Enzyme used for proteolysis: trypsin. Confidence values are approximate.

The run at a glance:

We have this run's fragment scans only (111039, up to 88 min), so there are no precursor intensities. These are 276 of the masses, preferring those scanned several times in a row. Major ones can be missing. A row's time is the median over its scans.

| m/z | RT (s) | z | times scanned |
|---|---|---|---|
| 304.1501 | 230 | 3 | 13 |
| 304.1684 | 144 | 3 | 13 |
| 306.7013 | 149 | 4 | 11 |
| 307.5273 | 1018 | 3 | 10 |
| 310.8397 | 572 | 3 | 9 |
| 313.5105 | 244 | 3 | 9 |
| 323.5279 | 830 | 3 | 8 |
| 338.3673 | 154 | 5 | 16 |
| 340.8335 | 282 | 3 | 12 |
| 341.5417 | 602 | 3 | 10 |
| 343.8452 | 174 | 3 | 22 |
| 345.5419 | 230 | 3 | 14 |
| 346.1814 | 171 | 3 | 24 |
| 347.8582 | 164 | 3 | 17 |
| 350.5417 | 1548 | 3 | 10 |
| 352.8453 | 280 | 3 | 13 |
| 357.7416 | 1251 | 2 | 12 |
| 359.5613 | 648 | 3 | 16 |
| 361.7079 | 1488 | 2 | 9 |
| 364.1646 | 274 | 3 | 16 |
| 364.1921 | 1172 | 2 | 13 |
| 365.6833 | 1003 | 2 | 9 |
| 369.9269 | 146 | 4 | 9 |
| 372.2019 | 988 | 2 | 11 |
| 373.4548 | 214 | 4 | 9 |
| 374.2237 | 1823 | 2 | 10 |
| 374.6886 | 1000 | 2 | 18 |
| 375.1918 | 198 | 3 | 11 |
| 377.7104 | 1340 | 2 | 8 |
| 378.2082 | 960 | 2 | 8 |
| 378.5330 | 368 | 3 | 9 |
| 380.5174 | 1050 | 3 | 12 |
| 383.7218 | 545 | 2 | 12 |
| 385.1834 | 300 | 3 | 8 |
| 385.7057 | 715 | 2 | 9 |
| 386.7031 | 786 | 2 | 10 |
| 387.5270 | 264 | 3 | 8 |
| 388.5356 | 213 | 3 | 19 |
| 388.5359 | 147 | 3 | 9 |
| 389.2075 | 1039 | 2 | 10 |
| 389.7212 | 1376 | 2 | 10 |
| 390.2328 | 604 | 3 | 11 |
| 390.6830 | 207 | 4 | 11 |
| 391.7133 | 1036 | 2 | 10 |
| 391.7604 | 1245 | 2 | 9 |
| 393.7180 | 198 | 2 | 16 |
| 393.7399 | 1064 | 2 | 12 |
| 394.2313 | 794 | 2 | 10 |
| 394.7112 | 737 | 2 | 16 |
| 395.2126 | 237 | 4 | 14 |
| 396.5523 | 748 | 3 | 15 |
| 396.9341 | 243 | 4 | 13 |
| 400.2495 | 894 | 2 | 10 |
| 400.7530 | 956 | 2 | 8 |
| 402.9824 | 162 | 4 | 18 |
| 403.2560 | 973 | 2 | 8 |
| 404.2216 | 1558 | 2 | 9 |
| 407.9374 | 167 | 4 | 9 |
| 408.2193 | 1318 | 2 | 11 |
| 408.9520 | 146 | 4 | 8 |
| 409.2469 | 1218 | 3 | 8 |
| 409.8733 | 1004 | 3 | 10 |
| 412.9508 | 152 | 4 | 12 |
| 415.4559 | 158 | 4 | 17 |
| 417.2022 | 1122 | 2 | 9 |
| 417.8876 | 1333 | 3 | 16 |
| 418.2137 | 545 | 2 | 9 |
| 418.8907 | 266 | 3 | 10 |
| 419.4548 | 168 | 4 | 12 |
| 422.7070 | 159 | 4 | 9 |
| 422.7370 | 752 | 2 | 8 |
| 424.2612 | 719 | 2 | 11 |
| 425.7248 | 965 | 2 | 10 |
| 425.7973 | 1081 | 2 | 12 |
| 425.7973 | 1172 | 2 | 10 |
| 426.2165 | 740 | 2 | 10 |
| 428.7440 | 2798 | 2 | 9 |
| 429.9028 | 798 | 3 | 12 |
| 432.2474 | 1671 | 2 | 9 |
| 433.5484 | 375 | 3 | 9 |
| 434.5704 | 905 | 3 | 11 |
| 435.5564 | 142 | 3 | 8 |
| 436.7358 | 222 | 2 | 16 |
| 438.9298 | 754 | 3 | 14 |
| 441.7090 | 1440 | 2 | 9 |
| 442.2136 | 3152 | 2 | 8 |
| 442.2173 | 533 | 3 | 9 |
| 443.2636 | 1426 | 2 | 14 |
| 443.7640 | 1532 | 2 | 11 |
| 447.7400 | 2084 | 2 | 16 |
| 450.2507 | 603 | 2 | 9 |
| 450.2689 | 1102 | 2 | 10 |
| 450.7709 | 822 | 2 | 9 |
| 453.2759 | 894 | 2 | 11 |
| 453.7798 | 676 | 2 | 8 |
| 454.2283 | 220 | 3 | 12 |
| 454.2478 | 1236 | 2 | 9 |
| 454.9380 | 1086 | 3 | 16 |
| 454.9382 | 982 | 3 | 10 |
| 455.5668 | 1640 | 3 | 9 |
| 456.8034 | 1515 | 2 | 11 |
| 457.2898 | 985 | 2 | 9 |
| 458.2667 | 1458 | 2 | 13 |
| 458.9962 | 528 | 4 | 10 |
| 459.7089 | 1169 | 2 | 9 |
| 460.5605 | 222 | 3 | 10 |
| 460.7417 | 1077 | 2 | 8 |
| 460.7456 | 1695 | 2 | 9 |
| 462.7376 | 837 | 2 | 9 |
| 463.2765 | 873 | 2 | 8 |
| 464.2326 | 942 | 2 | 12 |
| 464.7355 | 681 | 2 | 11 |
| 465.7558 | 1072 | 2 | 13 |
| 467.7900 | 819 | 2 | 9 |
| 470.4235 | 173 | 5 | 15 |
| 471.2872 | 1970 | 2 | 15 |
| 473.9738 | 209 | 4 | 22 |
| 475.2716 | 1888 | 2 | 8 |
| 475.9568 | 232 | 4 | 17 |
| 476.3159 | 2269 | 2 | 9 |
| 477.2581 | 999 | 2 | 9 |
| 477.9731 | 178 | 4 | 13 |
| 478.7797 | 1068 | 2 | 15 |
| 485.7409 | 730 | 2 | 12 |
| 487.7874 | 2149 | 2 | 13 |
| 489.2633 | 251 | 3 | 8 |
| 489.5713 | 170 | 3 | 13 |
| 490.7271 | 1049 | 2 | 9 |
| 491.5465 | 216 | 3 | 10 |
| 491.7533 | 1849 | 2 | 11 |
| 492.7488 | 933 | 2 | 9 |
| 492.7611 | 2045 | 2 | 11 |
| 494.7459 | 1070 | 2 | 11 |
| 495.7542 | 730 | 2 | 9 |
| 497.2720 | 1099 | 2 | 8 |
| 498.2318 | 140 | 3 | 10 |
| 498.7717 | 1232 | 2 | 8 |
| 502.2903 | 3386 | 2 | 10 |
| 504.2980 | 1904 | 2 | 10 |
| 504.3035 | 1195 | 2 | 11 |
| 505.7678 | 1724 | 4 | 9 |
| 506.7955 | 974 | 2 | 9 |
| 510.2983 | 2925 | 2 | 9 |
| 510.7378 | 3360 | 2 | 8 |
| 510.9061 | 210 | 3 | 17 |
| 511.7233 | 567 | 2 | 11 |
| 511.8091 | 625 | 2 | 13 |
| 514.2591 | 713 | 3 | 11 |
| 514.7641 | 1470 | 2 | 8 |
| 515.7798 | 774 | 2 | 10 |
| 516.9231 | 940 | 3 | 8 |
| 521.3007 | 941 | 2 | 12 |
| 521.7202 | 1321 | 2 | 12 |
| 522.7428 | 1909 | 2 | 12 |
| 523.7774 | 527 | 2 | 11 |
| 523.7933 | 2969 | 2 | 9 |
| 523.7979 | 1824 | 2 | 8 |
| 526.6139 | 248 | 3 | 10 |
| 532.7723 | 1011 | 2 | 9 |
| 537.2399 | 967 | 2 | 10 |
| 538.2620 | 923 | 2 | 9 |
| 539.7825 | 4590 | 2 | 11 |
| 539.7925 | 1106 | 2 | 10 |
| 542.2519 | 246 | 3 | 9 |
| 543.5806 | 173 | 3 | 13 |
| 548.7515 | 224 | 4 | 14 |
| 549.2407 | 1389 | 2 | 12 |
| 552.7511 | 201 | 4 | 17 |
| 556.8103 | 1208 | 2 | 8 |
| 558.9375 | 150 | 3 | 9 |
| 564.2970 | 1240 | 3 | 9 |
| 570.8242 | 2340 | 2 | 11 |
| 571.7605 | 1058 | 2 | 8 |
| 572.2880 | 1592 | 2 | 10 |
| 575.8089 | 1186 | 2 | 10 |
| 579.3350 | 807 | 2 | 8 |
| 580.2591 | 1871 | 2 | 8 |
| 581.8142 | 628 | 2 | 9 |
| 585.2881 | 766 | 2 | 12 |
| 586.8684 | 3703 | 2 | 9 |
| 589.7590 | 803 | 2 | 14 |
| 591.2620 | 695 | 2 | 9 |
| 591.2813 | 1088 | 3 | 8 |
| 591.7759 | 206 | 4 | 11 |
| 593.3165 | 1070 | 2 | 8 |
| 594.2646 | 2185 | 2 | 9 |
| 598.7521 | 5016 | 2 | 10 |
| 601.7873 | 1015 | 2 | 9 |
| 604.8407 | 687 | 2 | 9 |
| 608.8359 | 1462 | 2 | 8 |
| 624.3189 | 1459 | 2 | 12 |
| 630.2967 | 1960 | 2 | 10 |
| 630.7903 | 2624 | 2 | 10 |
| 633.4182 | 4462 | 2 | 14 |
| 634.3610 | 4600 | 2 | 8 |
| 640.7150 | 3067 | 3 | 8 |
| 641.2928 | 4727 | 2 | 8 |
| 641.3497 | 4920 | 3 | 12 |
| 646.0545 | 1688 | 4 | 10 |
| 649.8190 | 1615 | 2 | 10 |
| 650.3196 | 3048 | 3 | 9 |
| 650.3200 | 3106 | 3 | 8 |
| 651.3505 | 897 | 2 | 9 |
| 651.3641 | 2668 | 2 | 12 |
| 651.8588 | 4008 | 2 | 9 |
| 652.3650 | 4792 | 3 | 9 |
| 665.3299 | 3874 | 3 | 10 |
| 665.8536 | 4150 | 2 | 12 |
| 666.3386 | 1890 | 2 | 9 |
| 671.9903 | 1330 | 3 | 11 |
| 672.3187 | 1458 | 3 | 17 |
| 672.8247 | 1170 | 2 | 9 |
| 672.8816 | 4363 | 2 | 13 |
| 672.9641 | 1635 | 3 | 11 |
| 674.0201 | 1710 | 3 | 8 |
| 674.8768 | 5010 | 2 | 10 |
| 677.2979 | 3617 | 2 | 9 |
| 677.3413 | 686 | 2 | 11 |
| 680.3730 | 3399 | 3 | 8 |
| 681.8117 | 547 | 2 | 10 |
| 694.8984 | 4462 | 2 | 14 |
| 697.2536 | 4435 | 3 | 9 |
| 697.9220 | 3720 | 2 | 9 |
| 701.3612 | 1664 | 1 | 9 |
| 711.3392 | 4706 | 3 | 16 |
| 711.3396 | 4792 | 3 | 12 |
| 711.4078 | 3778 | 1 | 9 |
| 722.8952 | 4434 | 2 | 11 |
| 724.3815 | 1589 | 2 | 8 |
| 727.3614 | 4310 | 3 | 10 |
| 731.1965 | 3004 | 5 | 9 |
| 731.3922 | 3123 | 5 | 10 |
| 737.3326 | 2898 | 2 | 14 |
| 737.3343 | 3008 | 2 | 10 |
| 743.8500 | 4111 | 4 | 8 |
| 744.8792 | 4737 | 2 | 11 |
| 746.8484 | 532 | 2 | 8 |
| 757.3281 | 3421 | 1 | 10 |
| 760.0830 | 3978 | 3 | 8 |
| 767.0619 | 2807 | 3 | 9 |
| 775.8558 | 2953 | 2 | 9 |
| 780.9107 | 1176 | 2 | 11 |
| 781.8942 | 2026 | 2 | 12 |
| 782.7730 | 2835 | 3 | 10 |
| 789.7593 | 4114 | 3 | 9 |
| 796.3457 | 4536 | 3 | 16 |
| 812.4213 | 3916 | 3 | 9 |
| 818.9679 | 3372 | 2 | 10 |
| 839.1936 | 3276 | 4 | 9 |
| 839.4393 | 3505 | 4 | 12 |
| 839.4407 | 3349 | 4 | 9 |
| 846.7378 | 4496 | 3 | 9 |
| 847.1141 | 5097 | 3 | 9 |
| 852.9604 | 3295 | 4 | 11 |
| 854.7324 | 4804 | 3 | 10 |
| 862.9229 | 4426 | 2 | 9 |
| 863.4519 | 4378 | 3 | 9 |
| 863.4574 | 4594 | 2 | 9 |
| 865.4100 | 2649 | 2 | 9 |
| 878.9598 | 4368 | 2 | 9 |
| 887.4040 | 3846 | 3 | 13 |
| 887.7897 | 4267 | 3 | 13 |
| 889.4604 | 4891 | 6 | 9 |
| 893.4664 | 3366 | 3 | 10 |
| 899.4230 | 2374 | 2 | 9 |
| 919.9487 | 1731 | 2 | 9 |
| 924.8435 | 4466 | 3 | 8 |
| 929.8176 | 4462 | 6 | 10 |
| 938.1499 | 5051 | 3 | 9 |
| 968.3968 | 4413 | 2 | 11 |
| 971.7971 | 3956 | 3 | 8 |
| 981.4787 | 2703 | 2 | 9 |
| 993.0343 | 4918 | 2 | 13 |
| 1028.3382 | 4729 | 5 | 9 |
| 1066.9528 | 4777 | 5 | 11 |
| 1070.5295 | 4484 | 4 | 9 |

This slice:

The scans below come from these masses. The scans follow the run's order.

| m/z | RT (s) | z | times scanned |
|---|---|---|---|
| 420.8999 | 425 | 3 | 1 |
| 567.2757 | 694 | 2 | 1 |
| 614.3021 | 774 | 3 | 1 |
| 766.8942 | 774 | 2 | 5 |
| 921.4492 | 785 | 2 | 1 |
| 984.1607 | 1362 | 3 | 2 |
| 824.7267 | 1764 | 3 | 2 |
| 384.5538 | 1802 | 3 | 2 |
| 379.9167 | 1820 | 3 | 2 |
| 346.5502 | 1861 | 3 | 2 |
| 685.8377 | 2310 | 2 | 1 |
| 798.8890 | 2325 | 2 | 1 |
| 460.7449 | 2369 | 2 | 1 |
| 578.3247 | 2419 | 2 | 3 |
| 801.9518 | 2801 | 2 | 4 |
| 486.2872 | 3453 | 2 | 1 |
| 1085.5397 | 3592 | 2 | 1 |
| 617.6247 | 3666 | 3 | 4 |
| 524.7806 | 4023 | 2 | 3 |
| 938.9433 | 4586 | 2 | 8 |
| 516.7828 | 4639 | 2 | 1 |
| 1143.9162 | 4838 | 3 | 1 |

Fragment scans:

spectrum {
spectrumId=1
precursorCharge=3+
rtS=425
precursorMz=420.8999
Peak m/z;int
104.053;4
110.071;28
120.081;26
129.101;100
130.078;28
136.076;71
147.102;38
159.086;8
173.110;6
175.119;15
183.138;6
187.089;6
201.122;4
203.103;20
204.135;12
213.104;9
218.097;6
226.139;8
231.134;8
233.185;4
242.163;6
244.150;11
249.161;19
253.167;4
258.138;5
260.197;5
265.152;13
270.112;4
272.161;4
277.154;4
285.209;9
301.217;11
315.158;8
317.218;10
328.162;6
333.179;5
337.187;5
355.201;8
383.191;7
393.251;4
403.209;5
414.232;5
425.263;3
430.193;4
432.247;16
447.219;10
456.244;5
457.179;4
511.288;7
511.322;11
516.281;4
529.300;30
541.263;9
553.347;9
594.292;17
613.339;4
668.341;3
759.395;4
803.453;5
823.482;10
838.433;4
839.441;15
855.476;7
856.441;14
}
Assignment: YIKPTEPN[+0.9840]GIK
Reliability: firm, 99%
Explained peaks:
129.101,y1-H2O
136.076,immonium Y
249.161,a2
260.197,y2
265.152,y5++
277.154,b2
317.218,y3
383.191,internal PN[+0.9840]GI
414.232,y4-H2O
432.247,y4
456.244,internal KPTE
529.300,y5
759.395,y7
838.433,y8-H2O
856.441,y8

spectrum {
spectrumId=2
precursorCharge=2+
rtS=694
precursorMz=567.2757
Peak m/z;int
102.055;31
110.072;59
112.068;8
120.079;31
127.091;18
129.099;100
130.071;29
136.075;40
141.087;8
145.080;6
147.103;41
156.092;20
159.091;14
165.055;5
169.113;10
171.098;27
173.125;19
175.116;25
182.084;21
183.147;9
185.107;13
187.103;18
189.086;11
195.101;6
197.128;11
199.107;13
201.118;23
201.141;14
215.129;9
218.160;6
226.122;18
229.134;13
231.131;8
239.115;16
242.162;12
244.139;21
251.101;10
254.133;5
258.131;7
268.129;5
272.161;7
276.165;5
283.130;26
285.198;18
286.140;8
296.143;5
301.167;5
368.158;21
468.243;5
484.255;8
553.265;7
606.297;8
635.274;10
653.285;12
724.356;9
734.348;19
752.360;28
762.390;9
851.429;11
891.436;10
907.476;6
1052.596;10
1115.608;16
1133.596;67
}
Assignment: THEPSTVVTY
Reliability: firm, 99%
Explained peaks:
102.055,immonium E
110.072,immonium H
136.075,immonium Y
182.084,y1
239.115,b2
268.129,internal PST-H2O
283.130,y2
286.140,internal PST
368.158,b3
635.274,b6-H2O
653.285,b6
734.348,b7-H2O
752.360,b7
851.429,b8

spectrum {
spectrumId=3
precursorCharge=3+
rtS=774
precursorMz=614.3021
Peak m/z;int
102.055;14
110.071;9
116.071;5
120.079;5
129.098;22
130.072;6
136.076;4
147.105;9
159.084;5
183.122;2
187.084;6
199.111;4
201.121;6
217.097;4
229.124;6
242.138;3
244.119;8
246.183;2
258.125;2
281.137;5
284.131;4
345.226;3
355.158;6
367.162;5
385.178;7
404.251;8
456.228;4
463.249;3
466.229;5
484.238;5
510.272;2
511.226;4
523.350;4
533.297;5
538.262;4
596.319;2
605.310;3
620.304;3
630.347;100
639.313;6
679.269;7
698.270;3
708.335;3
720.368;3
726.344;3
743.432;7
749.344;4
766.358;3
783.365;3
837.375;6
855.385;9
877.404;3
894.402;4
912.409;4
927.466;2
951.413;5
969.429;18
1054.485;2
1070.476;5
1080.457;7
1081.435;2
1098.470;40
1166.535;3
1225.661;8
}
Assignment: ADLTHTSENEIPEGTVK
Reliability: firm, 99%
Explained peaks:
102.055,immonium E
110.071,immonium H
246.183,y2
404.251,y4
484.238,internal PEGTV
533.297,y5
538.262,b5
630.347,y6
639.313,b6
708.335,b7-H2O
726.344,b7
743.432,y7
837.375,b8-H2O
855.385,b8
951.413,b9-H2O
969.429,b9
1070.476,a10
1080.457,b10-H2O
1098.470,b10

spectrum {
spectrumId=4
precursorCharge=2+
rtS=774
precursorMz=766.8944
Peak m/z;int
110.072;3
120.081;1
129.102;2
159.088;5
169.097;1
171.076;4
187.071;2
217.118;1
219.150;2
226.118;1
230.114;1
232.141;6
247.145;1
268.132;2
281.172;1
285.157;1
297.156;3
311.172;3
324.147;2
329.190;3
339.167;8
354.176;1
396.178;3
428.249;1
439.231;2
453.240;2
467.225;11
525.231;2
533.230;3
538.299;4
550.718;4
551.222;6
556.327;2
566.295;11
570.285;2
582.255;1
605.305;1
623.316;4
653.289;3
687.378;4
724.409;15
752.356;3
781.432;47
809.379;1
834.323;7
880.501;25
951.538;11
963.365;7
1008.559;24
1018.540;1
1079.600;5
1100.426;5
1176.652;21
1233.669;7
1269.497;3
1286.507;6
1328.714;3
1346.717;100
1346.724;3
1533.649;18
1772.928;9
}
Assignment: GEPGPAGSVGPAGAVGPR
Reliability: good, 90%
Explained peaks:
169.097,internal PA
187.071,b2
226.118,internal GPA
285.157,internal GAVG
297.156,internal PAGA
329.190,y3
467.225,internal PGPAGS
653.289,b8
724.409,y8
752.356,b9
781.432,y9
809.379,b10
880.501,y10
1328.714,y16-H2O
1346.717,y16

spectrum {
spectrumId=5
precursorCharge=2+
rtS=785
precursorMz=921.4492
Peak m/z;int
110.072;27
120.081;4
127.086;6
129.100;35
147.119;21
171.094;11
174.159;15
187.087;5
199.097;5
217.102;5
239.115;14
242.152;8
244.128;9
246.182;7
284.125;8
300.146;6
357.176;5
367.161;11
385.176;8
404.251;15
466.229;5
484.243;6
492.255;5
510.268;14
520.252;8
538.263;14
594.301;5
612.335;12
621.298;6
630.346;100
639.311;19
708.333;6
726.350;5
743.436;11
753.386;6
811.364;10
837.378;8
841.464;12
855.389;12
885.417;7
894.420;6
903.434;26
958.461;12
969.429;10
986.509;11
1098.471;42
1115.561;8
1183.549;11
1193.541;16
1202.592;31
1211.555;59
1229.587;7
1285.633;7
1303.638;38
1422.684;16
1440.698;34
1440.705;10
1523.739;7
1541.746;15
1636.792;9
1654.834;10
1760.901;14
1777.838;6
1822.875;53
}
Assignment: ADLTHTSENEIPEGTVK at M+1
Reliability: firm, 99%
Explained peaks:
110.072,immonium H
239.115,internal TH
246.182,y2
284.125,internal PEG
357.176,internal NEI
404.251,y4
484.243,internal PEGTV
510.268,a5
520.252,b5-H2O
538.263,b5
612.335,y6-H2O
621.298,b6-H2O
630.346,y6
639.311,b6
708.333,b7-H2O
726.350,b7
743.436,y7
837.378,b8-H2O
855.389,b8
969.429,b9
986.509,y9
1098.471,b10
1115.561,y10
1193.541,b11-H2O
1202.592,y11
1211.555,b11
1285.633,y12-H2O
1303.638,y12
1422.684,y13-H2O
1440.698,y13
1523.739,y14-H2O
1541.746,y14
1654.834,y15

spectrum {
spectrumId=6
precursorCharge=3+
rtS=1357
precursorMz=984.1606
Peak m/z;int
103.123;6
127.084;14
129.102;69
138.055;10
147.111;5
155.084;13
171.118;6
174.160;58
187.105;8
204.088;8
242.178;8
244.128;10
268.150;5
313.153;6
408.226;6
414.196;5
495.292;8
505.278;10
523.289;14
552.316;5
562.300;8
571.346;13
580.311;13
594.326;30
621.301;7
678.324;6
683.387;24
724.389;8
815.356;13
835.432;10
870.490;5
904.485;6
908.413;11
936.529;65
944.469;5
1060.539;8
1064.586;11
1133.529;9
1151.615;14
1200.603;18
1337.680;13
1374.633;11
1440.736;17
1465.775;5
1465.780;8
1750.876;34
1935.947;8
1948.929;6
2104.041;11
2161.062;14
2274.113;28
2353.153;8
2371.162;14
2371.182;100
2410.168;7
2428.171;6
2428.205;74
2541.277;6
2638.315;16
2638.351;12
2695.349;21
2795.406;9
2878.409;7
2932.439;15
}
Assignment: GPTGPIGPP[+15.9949]GPAGQP[+15.9949]GDKGESGAPGVP[+15.9949]GIAGPR
Reliability: fair, 65%
Explained peaks:
155.084,b2
313.153,b4
414.196,internal P[+15.9949]GDK
495.292,a6
505.278,b6-H2O
523.289,b6
552.316,a7
562.300,b7-H2O
580.311,b7
683.387,y7
724.389,y16-H2O++
936.529,y10
1064.586,y12
1151.615,y13
1200.603,b14
1337.680,y15
1465.775,y16
1750.876,y19
1935.947,y21
2104.041,y23
2161.062,y24
2274.113,y25
2353.153,y26-H2O
2371.162,y26
2410.168,y27-H2O
2428.171,y27
2541.277,y28
2638.315,y29
2695.349,y30

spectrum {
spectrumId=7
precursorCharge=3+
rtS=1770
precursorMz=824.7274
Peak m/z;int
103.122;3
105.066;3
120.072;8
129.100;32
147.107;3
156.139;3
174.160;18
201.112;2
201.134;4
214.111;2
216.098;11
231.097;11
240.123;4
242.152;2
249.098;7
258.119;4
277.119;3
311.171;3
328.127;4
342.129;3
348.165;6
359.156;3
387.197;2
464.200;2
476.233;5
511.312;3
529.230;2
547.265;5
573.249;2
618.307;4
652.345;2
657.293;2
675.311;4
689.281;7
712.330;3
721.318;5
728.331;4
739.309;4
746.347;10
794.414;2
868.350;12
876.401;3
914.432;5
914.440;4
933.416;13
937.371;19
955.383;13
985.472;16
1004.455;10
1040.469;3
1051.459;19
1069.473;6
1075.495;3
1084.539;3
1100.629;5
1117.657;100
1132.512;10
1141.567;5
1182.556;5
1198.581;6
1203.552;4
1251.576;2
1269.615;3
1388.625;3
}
Assignment: FEAGAAGAAPAAVGGAAGAAGEEAAAEEK
Reliability: firm, 99%
Explained peaks:
242.152,internal AAV
277.119,b2
311.171,internal AAPA
476.233,y4
547.265,y5
618.307,y6
657.293,b8-H2O
675.311,b8
728.331,b9-H2O
746.347,b9
876.401,y8
914.440,b11
933.416,y9
985.472,b12
1004.455,y10
1075.495,y11
1084.539,b13
1132.512,y12
1141.567,b14
1198.581,b15
1203.552,y13
1269.615,b16
1388.625,y16

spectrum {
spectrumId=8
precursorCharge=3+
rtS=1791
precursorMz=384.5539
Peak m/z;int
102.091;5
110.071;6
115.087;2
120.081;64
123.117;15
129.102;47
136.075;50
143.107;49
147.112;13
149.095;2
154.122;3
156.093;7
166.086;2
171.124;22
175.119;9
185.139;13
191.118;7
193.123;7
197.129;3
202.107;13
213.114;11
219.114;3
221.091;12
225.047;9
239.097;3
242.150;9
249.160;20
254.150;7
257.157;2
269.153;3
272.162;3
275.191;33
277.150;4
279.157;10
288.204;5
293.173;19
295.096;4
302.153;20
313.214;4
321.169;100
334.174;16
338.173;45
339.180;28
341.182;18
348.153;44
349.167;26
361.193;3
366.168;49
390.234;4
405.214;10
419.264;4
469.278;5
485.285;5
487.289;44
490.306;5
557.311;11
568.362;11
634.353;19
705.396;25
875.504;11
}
Assignment: IYGIAFPDKK
Reliability: firm, 99%
Explained peaks:
120.081,immonium F
129.102,y1-H2O
136.075,immonium Y
147.112,y1
242.150,internal GIA
249.160,a2
277.150,b2
334.174,b3
341.182,internal PDK
390.234,y3
405.214,internal YGIA
469.278,y4-H2O
487.289,y4
634.353,y5
705.396,y6
875.504,y8

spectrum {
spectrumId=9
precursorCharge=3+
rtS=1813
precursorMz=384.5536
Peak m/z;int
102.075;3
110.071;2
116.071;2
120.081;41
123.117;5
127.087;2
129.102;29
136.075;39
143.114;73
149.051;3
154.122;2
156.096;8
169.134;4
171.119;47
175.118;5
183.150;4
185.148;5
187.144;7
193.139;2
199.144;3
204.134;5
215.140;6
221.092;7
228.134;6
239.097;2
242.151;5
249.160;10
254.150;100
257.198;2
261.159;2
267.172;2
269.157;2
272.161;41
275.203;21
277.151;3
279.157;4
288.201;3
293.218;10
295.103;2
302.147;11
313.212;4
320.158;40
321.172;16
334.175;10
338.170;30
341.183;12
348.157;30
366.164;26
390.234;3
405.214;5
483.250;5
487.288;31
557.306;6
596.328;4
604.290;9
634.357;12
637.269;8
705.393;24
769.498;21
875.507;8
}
Same precursor as scan 8 and at about the same time. The peaks in common include that scan's b2, b3, y3, y4, y5, y6 and y8.
Assignment: IYGIAFPDKK
Reliability: firm, 99%
Explained peaks:
120.081,immonium F
129.102,y1-H2O
136.075,immonium Y
242.151,internal GIA
249.160,a2
257.198,y2-H2O
275.203,y2
277.151,b2
334.175,b3
341.183,internal PDK
390.234,y3
405.214,internal YGIA
487.288,y4
634.357,y5
705.393,y6
875.507,y8

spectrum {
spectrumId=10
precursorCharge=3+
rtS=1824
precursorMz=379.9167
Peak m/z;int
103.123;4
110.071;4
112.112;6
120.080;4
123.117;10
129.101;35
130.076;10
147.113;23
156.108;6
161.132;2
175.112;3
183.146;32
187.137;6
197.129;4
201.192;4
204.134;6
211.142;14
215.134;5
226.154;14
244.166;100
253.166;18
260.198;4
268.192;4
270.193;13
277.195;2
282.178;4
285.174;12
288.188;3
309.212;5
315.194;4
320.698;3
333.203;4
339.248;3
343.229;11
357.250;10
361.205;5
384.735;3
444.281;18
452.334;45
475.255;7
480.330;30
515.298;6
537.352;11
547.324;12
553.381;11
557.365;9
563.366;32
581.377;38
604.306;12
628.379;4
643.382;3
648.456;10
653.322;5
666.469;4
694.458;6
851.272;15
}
Assignment: LRPLTLTVPK
Reliability: good, 90%
Explained peaks:
129.101,y1-H2O
147.113,y1
197.129,internal VP
211.142,internal PL
226.154,y2-H2O
244.166,y2
253.166,b2-NH3
270.193,b2
339.248,a3
444.281,y4
452.334,a4
480.330,b4
553.381,a5
557.365,y5
563.366,b5-H2O
581.377,b5
666.469,a6
694.458,b6

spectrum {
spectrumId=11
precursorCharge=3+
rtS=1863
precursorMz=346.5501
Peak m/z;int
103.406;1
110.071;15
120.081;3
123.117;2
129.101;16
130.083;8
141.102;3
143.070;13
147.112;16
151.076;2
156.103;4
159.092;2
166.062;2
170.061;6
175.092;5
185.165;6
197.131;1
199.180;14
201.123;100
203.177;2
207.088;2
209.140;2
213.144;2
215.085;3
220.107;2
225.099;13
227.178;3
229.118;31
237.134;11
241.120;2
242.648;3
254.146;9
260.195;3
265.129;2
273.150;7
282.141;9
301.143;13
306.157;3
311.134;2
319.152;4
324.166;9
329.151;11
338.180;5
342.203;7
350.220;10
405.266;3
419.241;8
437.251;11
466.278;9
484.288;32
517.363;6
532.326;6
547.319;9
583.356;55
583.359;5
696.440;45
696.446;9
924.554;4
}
Assignment: IDLIVHSLK
Reliability: firm, 99%
Explained peaks:
110.071,immonium H
129.101,y1-H2O
147.112,y1
201.123,a2
207.088,internal HS-H2O
209.140,internal VH-CO
225.099,internal HS
229.118,b2
237.134,internal VH
242.648,y4++
260.195,y2
306.157,internal VHS-H2O
324.166,internal VHS
338.180,internal HSL
342.203,b3
350.220,internal IVH
405.266,y7++
437.251,internal IVHS
466.278,y4-H2O
484.288,y4
583.356,y5
696.440,y6
924.554,y8

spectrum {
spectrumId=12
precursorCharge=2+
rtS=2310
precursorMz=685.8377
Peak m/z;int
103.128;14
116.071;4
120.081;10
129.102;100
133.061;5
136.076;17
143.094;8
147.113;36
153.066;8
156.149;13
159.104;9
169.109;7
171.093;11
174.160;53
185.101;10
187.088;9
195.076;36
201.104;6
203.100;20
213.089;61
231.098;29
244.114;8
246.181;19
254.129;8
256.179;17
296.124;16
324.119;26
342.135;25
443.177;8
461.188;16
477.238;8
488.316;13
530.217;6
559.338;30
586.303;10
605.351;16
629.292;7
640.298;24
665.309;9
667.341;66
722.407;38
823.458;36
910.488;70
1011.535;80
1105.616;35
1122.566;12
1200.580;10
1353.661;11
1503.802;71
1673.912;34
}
Assignment: [+42.0106]-STETSTYAELVK
Reliability: firm, 99%
Explained peaks:
129.102,y1-H2O
136.076,immonium Y
147.113,y1
203.100,a2
213.089,b2-H2O
231.098,b2
246.181,y2
443.177,b4-H2O
461.188,b4
477.238,internal YAEL
722.407,y6
823.458,y7
910.488,y8
1011.535,y9
1122.566,y10-H2O

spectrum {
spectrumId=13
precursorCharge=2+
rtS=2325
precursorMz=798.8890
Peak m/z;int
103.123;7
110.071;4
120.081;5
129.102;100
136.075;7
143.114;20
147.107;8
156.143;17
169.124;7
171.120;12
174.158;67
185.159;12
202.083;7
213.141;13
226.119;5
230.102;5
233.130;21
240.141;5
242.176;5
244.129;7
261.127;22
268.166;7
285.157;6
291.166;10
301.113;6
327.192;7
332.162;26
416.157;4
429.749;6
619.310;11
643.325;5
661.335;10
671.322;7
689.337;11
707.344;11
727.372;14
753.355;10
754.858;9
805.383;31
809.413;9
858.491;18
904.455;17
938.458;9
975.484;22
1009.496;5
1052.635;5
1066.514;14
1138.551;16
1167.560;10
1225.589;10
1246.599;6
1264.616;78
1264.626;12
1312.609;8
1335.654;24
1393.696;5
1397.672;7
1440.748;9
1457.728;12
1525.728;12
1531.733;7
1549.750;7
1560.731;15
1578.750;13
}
Assignment: GINSSYAVWNDVSGK
Reliability: firm, 99%
Explained peaks:
129.102,y1-H2O
136.075,immonium Y
285.157,b3
291.166,y3
619.310,y6
805.383,y7
904.455,y8
975.484,y9
1138.551,y10
1225.589,y11
1312.609,y12

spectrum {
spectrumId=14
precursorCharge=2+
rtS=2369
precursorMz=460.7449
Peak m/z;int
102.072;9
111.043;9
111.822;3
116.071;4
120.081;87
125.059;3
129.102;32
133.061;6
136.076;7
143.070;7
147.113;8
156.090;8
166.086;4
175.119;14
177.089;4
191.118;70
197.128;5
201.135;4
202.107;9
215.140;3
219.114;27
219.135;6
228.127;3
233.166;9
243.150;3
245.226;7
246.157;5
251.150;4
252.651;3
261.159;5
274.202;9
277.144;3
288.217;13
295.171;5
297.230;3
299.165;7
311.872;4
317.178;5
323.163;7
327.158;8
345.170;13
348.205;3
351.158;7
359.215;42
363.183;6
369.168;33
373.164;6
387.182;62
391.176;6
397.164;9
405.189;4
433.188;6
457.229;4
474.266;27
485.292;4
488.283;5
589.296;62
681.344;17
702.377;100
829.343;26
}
Assignment: AFLDDLAR
Reliability: good, 95%
Explained peaks:
120.081,immonium F
175.119,y1
191.118,a2
219.114,b2
233.166,internal FL-CO
246.157,y2
261.159,internal FL
457.229,internal LDDL
474.266,y4
589.296,y5
702.377,y6

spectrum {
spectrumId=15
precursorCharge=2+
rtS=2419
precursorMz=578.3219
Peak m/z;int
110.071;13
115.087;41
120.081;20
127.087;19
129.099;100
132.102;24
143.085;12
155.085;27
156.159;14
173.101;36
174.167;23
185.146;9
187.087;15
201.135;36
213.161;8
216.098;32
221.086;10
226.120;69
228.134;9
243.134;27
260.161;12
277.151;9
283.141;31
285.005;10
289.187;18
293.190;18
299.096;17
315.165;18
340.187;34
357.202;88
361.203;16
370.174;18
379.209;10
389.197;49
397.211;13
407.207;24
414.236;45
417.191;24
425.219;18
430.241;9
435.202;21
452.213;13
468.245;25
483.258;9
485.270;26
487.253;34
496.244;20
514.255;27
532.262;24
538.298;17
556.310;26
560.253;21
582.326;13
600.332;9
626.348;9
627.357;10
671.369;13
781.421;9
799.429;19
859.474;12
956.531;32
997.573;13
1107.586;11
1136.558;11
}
Assignment: ATSQVLAAGPQL
Reliability: firm, 99%
Explained peaks:
132.102,y1
226.120,internal AGP
243.134,y2-NH3
260.161,y2
283.141,internal GPQ
315.165,internal SQV
340.187,y3-NH3
370.174,b4-H2O
397.211,y4-NH3
414.236,y4
468.245,y5-NH3
485.270,y5
487.253,b5
556.310,y6
582.326,b6-H2O
600.332,b6
671.369,b7
781.421,b9-H2O
799.429,b9

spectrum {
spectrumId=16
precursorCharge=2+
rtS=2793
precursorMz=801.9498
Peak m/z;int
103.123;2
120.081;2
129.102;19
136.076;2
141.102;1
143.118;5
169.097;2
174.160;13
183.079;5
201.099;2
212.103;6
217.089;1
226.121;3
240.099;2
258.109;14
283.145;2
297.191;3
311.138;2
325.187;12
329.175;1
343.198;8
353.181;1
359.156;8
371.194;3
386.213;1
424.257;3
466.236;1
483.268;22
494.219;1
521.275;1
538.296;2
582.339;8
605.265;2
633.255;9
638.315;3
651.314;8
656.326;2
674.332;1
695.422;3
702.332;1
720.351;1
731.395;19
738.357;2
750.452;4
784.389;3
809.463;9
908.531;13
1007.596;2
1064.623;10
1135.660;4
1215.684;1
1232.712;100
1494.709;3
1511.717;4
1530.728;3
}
Assignment: EAGIPAGVVNIVPGPGR
Reliability: firm, 99%
Explained peaks:
141.102,internal PA-CO
169.097,internal PA
183.079,b2-H2O
212.103,internal GPG
240.099,b3-H2O
258.109,b3
325.187,internal PAGV
343.198,a4
353.181,b4-H2O
371.194,b4
386.213,y4
424.257,internal NIVP
483.268,y5
521.275,b6-H2O
538.296,internal PAGVVN
582.339,y6
695.422,y7
809.463,y8
908.531,y9
1007.596,y10
1064.623,y11
1135.660,y12
1215.684,y13-NH3
1232.712,y13

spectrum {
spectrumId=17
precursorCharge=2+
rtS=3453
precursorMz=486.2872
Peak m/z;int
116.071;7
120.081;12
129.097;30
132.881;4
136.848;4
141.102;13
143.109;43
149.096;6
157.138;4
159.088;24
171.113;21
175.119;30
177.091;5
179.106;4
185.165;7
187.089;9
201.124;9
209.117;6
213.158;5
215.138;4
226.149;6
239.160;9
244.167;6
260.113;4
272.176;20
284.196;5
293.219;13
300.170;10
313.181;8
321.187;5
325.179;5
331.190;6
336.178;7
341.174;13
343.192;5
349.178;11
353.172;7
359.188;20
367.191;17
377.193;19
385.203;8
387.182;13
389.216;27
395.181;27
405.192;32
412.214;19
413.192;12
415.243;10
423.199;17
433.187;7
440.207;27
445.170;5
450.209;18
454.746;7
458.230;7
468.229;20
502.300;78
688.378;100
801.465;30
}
Assignment: GLLWIVDR
Reliability: firm, 98%
Explained peaks:
171.113,b2
175.119,y1
284.196,b3
336.178,y5-NH3++
389.216,y3
502.300,y4
688.378,y5
801.465,y6

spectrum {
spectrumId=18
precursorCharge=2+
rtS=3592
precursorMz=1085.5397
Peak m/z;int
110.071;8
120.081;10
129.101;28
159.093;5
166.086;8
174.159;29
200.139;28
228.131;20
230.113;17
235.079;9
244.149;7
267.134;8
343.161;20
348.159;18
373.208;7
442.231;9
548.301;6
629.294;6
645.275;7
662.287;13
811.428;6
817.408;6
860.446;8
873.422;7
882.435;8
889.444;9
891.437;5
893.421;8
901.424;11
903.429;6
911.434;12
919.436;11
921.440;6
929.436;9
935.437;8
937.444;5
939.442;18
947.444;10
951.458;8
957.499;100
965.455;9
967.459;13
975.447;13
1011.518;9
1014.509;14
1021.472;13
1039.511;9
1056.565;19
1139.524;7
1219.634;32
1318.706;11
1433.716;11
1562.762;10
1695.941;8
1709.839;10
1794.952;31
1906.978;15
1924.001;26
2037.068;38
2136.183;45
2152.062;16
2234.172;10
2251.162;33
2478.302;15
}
Assignment: M[+15.9949]SILFEDVYVPGSETPTLR
Reliability: firm, 99%
Explained peaks:
120.081,immonium F
235.079,b2
348.159,b3
860.446,y8
951.458,b8
957.499,y9
1056.565,y10
1219.634,y11
1318.706,y12
1433.716,y13
1562.762,y14
1709.839,y15

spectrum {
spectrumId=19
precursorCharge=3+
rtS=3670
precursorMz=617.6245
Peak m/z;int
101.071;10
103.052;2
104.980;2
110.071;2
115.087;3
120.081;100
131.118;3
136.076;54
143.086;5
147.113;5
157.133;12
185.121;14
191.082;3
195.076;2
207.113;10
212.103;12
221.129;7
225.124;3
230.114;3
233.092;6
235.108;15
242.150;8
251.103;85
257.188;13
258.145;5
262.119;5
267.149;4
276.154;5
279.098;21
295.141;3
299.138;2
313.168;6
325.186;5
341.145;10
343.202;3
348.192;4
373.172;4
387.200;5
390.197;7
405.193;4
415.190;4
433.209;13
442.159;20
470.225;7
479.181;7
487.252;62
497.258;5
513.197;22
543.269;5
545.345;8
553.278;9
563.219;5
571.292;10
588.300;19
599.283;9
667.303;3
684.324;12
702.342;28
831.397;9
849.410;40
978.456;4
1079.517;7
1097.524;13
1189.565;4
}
Assignment: DYYALQTFFNTPNEK
Reliability: firm, 99%
Explained peaks:
101.071,immonium Q
120.081,immonium F
136.076,immonium Y
147.113,y1
207.113,internal YA-CO
212.103,internal PN
230.114,internal QT
235.108,internal YA
242.150,internal LQ
251.103,a2
258.145,y2-H2O
262.119,internal FN
276.154,y2
279.098,b2
341.145,internal PNE
348.192,internal YAL
373.172,y3-NH3
390.197,y3
442.159,b3
470.225,y4-NH3
487.252,y4
513.197,b4
588.300,y5
684.324,y6-H2O
702.342,y6
831.397,y7-H2O
849.410,y7
978.456,y8-H2O
1079.517,y9-H2O
1097.524,y9

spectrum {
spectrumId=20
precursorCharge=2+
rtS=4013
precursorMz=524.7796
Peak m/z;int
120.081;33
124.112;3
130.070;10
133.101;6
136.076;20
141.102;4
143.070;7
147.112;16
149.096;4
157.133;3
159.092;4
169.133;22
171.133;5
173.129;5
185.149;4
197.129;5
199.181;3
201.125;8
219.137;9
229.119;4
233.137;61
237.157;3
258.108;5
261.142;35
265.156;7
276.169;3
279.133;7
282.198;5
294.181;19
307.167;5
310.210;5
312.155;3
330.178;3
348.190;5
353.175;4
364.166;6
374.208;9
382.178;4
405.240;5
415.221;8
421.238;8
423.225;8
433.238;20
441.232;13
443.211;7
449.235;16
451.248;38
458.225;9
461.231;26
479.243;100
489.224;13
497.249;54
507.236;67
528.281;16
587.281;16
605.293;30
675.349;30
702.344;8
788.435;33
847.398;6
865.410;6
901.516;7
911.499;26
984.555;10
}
Assignment: M[+15.9949]LLFSFFK
Reliability: firm, 99%
Explained peaks:
120.081,immonium F
147.112,y1
197.129,b2-CH4SO
276.169,y2-H2O
294.181,y2
310.210,b3-CH4SO
374.208,b3
528.281,y4
675.349,y5
788.435,y6
901.516,y7

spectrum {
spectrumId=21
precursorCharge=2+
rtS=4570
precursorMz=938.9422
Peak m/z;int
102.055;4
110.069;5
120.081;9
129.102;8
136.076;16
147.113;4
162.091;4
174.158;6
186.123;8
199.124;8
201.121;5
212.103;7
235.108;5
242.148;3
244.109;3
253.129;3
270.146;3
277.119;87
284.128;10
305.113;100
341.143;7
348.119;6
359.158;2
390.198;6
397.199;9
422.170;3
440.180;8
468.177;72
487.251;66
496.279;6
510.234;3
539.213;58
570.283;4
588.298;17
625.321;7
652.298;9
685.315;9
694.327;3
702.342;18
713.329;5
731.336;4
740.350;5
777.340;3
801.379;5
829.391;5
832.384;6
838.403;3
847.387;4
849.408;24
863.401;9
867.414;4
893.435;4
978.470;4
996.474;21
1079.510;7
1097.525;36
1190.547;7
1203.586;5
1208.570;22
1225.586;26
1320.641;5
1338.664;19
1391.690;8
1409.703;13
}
Compared with scan 19, this peptide measures about 26.02 Da heavier. Recurring here: that scan's y1, y3, y4, y5, y6, y7 and y9. Moved by the same mass: scan 19's b2 to 305.113, b3 to 468.177, b4 to 539.213.
Assignment: [+26.0157]-DYYALQTFFNTPNEK
Reliability: good, 90%
Explained peaks:
102.055,immonium E
120.081,immonium F
129.102,y1-H2O
136.076,immonium Y
147.113,y1
212.103,internal PN
235.108,internal YA
242.148,internal LQ
277.119,a2
305.113,b2
341.143,internal PNE
390.198,y3
440.180,a3
468.177,b3
487.251,y4
510.234,internal TFFN
539.213,b4
570.283,y5-H2O
588.298,y5
652.298,b5
685.315,y6-NH3
702.342,y6
832.384,y7-NH3
849.408,y7
863.401,b7-H2O
978.470,y8-H2O
996.474,y8
1079.510,y9-H2O
1097.525,y9
1225.586,y10
1338.664,y11
1391.690,y12-H2O
1409.703,y12

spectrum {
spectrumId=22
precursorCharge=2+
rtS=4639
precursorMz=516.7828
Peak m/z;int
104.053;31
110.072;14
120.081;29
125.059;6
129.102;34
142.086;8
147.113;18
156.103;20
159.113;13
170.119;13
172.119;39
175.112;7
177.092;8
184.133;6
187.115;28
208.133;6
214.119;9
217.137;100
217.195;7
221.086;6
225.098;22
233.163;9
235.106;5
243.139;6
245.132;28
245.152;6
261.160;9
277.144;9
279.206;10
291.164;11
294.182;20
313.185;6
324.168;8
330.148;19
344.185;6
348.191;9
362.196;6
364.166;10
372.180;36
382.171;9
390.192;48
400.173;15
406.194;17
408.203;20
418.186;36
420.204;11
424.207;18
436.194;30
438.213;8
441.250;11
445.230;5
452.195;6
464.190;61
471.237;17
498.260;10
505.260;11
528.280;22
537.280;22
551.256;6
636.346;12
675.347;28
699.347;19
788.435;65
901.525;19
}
Relative to scan 20, the neutral mass is about 15.99 Da lighter. Recurring here: that scan's y1, y2, y4, y5, y6 and y7.
Assignment: MLLFSFFK
Reliability: firm, 99%
Explained peaks:
104.053,immonium M
120.081,immonium F
129.102,y1-H2O
147.113,y1
217.137,a2
245.132,b2
294.182,y2
348.191,internal LFS
441.250,y3
528.280,y4
675.347,y5
788.435,y6
901.525,y7
Probable co-eluting peptide: SHVNVVVIGHVDSGK (3+), giving b2 225.098, y3 291.164, b3 324.168, y4 406.194, b4 438.213, y5 505.260, b5 537.280, b6 636.346, y7 699.347

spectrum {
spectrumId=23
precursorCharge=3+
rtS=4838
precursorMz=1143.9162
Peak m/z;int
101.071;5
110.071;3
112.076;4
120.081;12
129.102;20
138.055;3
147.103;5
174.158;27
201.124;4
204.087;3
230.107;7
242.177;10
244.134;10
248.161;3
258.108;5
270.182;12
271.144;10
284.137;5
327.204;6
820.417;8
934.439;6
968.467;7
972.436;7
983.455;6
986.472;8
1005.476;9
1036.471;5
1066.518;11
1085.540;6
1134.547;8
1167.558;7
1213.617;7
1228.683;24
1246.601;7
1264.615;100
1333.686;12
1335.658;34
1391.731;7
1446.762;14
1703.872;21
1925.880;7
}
Assignment: QTLLATENDVQFVQLGDYYPDNDSILLITK at M+3
Reliability: tentative, 60%
Explained peaks:
101.071,a1
120.081,immonium F
129.102,y1-H2O
248.161,y2
968.467,b9-H2O
986.472,b9
1085.540,b10
1228.683,y11
1335.658,y23++
1391.731,y12

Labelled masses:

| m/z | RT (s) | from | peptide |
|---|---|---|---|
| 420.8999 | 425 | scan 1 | YIKPTEPN[+0.9840]GIK |
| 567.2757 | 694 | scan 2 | THEPSTVVTY |
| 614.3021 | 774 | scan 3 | ADLTHTSENEIPEGTVK |
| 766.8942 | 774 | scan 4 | GEPGPAGSVGPAGAVGPR |
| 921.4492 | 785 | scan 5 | ADLTHTSENEIPEGTVK at M+1 |
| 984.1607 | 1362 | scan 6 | GPTGPIGPP[+15.9949]GPAGQP[+15.9949]GDKGESGAPGVP[+15.9949]GIAGPR (uncertain) |
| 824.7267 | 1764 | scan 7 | FEAGAAGAAPAAVGGAAGAAGEEAAAEEK |
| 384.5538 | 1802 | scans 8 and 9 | IYGIAFPDKK |
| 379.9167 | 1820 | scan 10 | LRPLTLTVPK |
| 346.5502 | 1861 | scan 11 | IDLIVHSLK |
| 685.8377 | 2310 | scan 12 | [+42.0106]-STETSTYAELVK |
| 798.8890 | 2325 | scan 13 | GINSSYAVWNDVSGK |
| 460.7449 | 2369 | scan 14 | AFLDDLAR |
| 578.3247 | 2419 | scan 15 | ATSQVLAAGPQL |
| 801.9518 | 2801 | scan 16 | EAGIPAGVVNIVPGPGR |
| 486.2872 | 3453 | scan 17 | GLLWIVDR |
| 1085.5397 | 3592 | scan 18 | M[+15.9949]SILFEDVYVPGSETPTLR |
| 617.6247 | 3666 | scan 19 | DYYALQTFFNTPNEK |
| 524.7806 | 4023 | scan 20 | M[+15.9949]LLFSFFK |
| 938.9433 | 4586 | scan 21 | [+26.0157]-DYYALQTFFNTPNEK |
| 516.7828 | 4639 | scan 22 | MLLFSFFK |
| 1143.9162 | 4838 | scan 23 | QTLLATENDVQFVQLGDYYPDNDSILLITK at M+3 (uncertain) |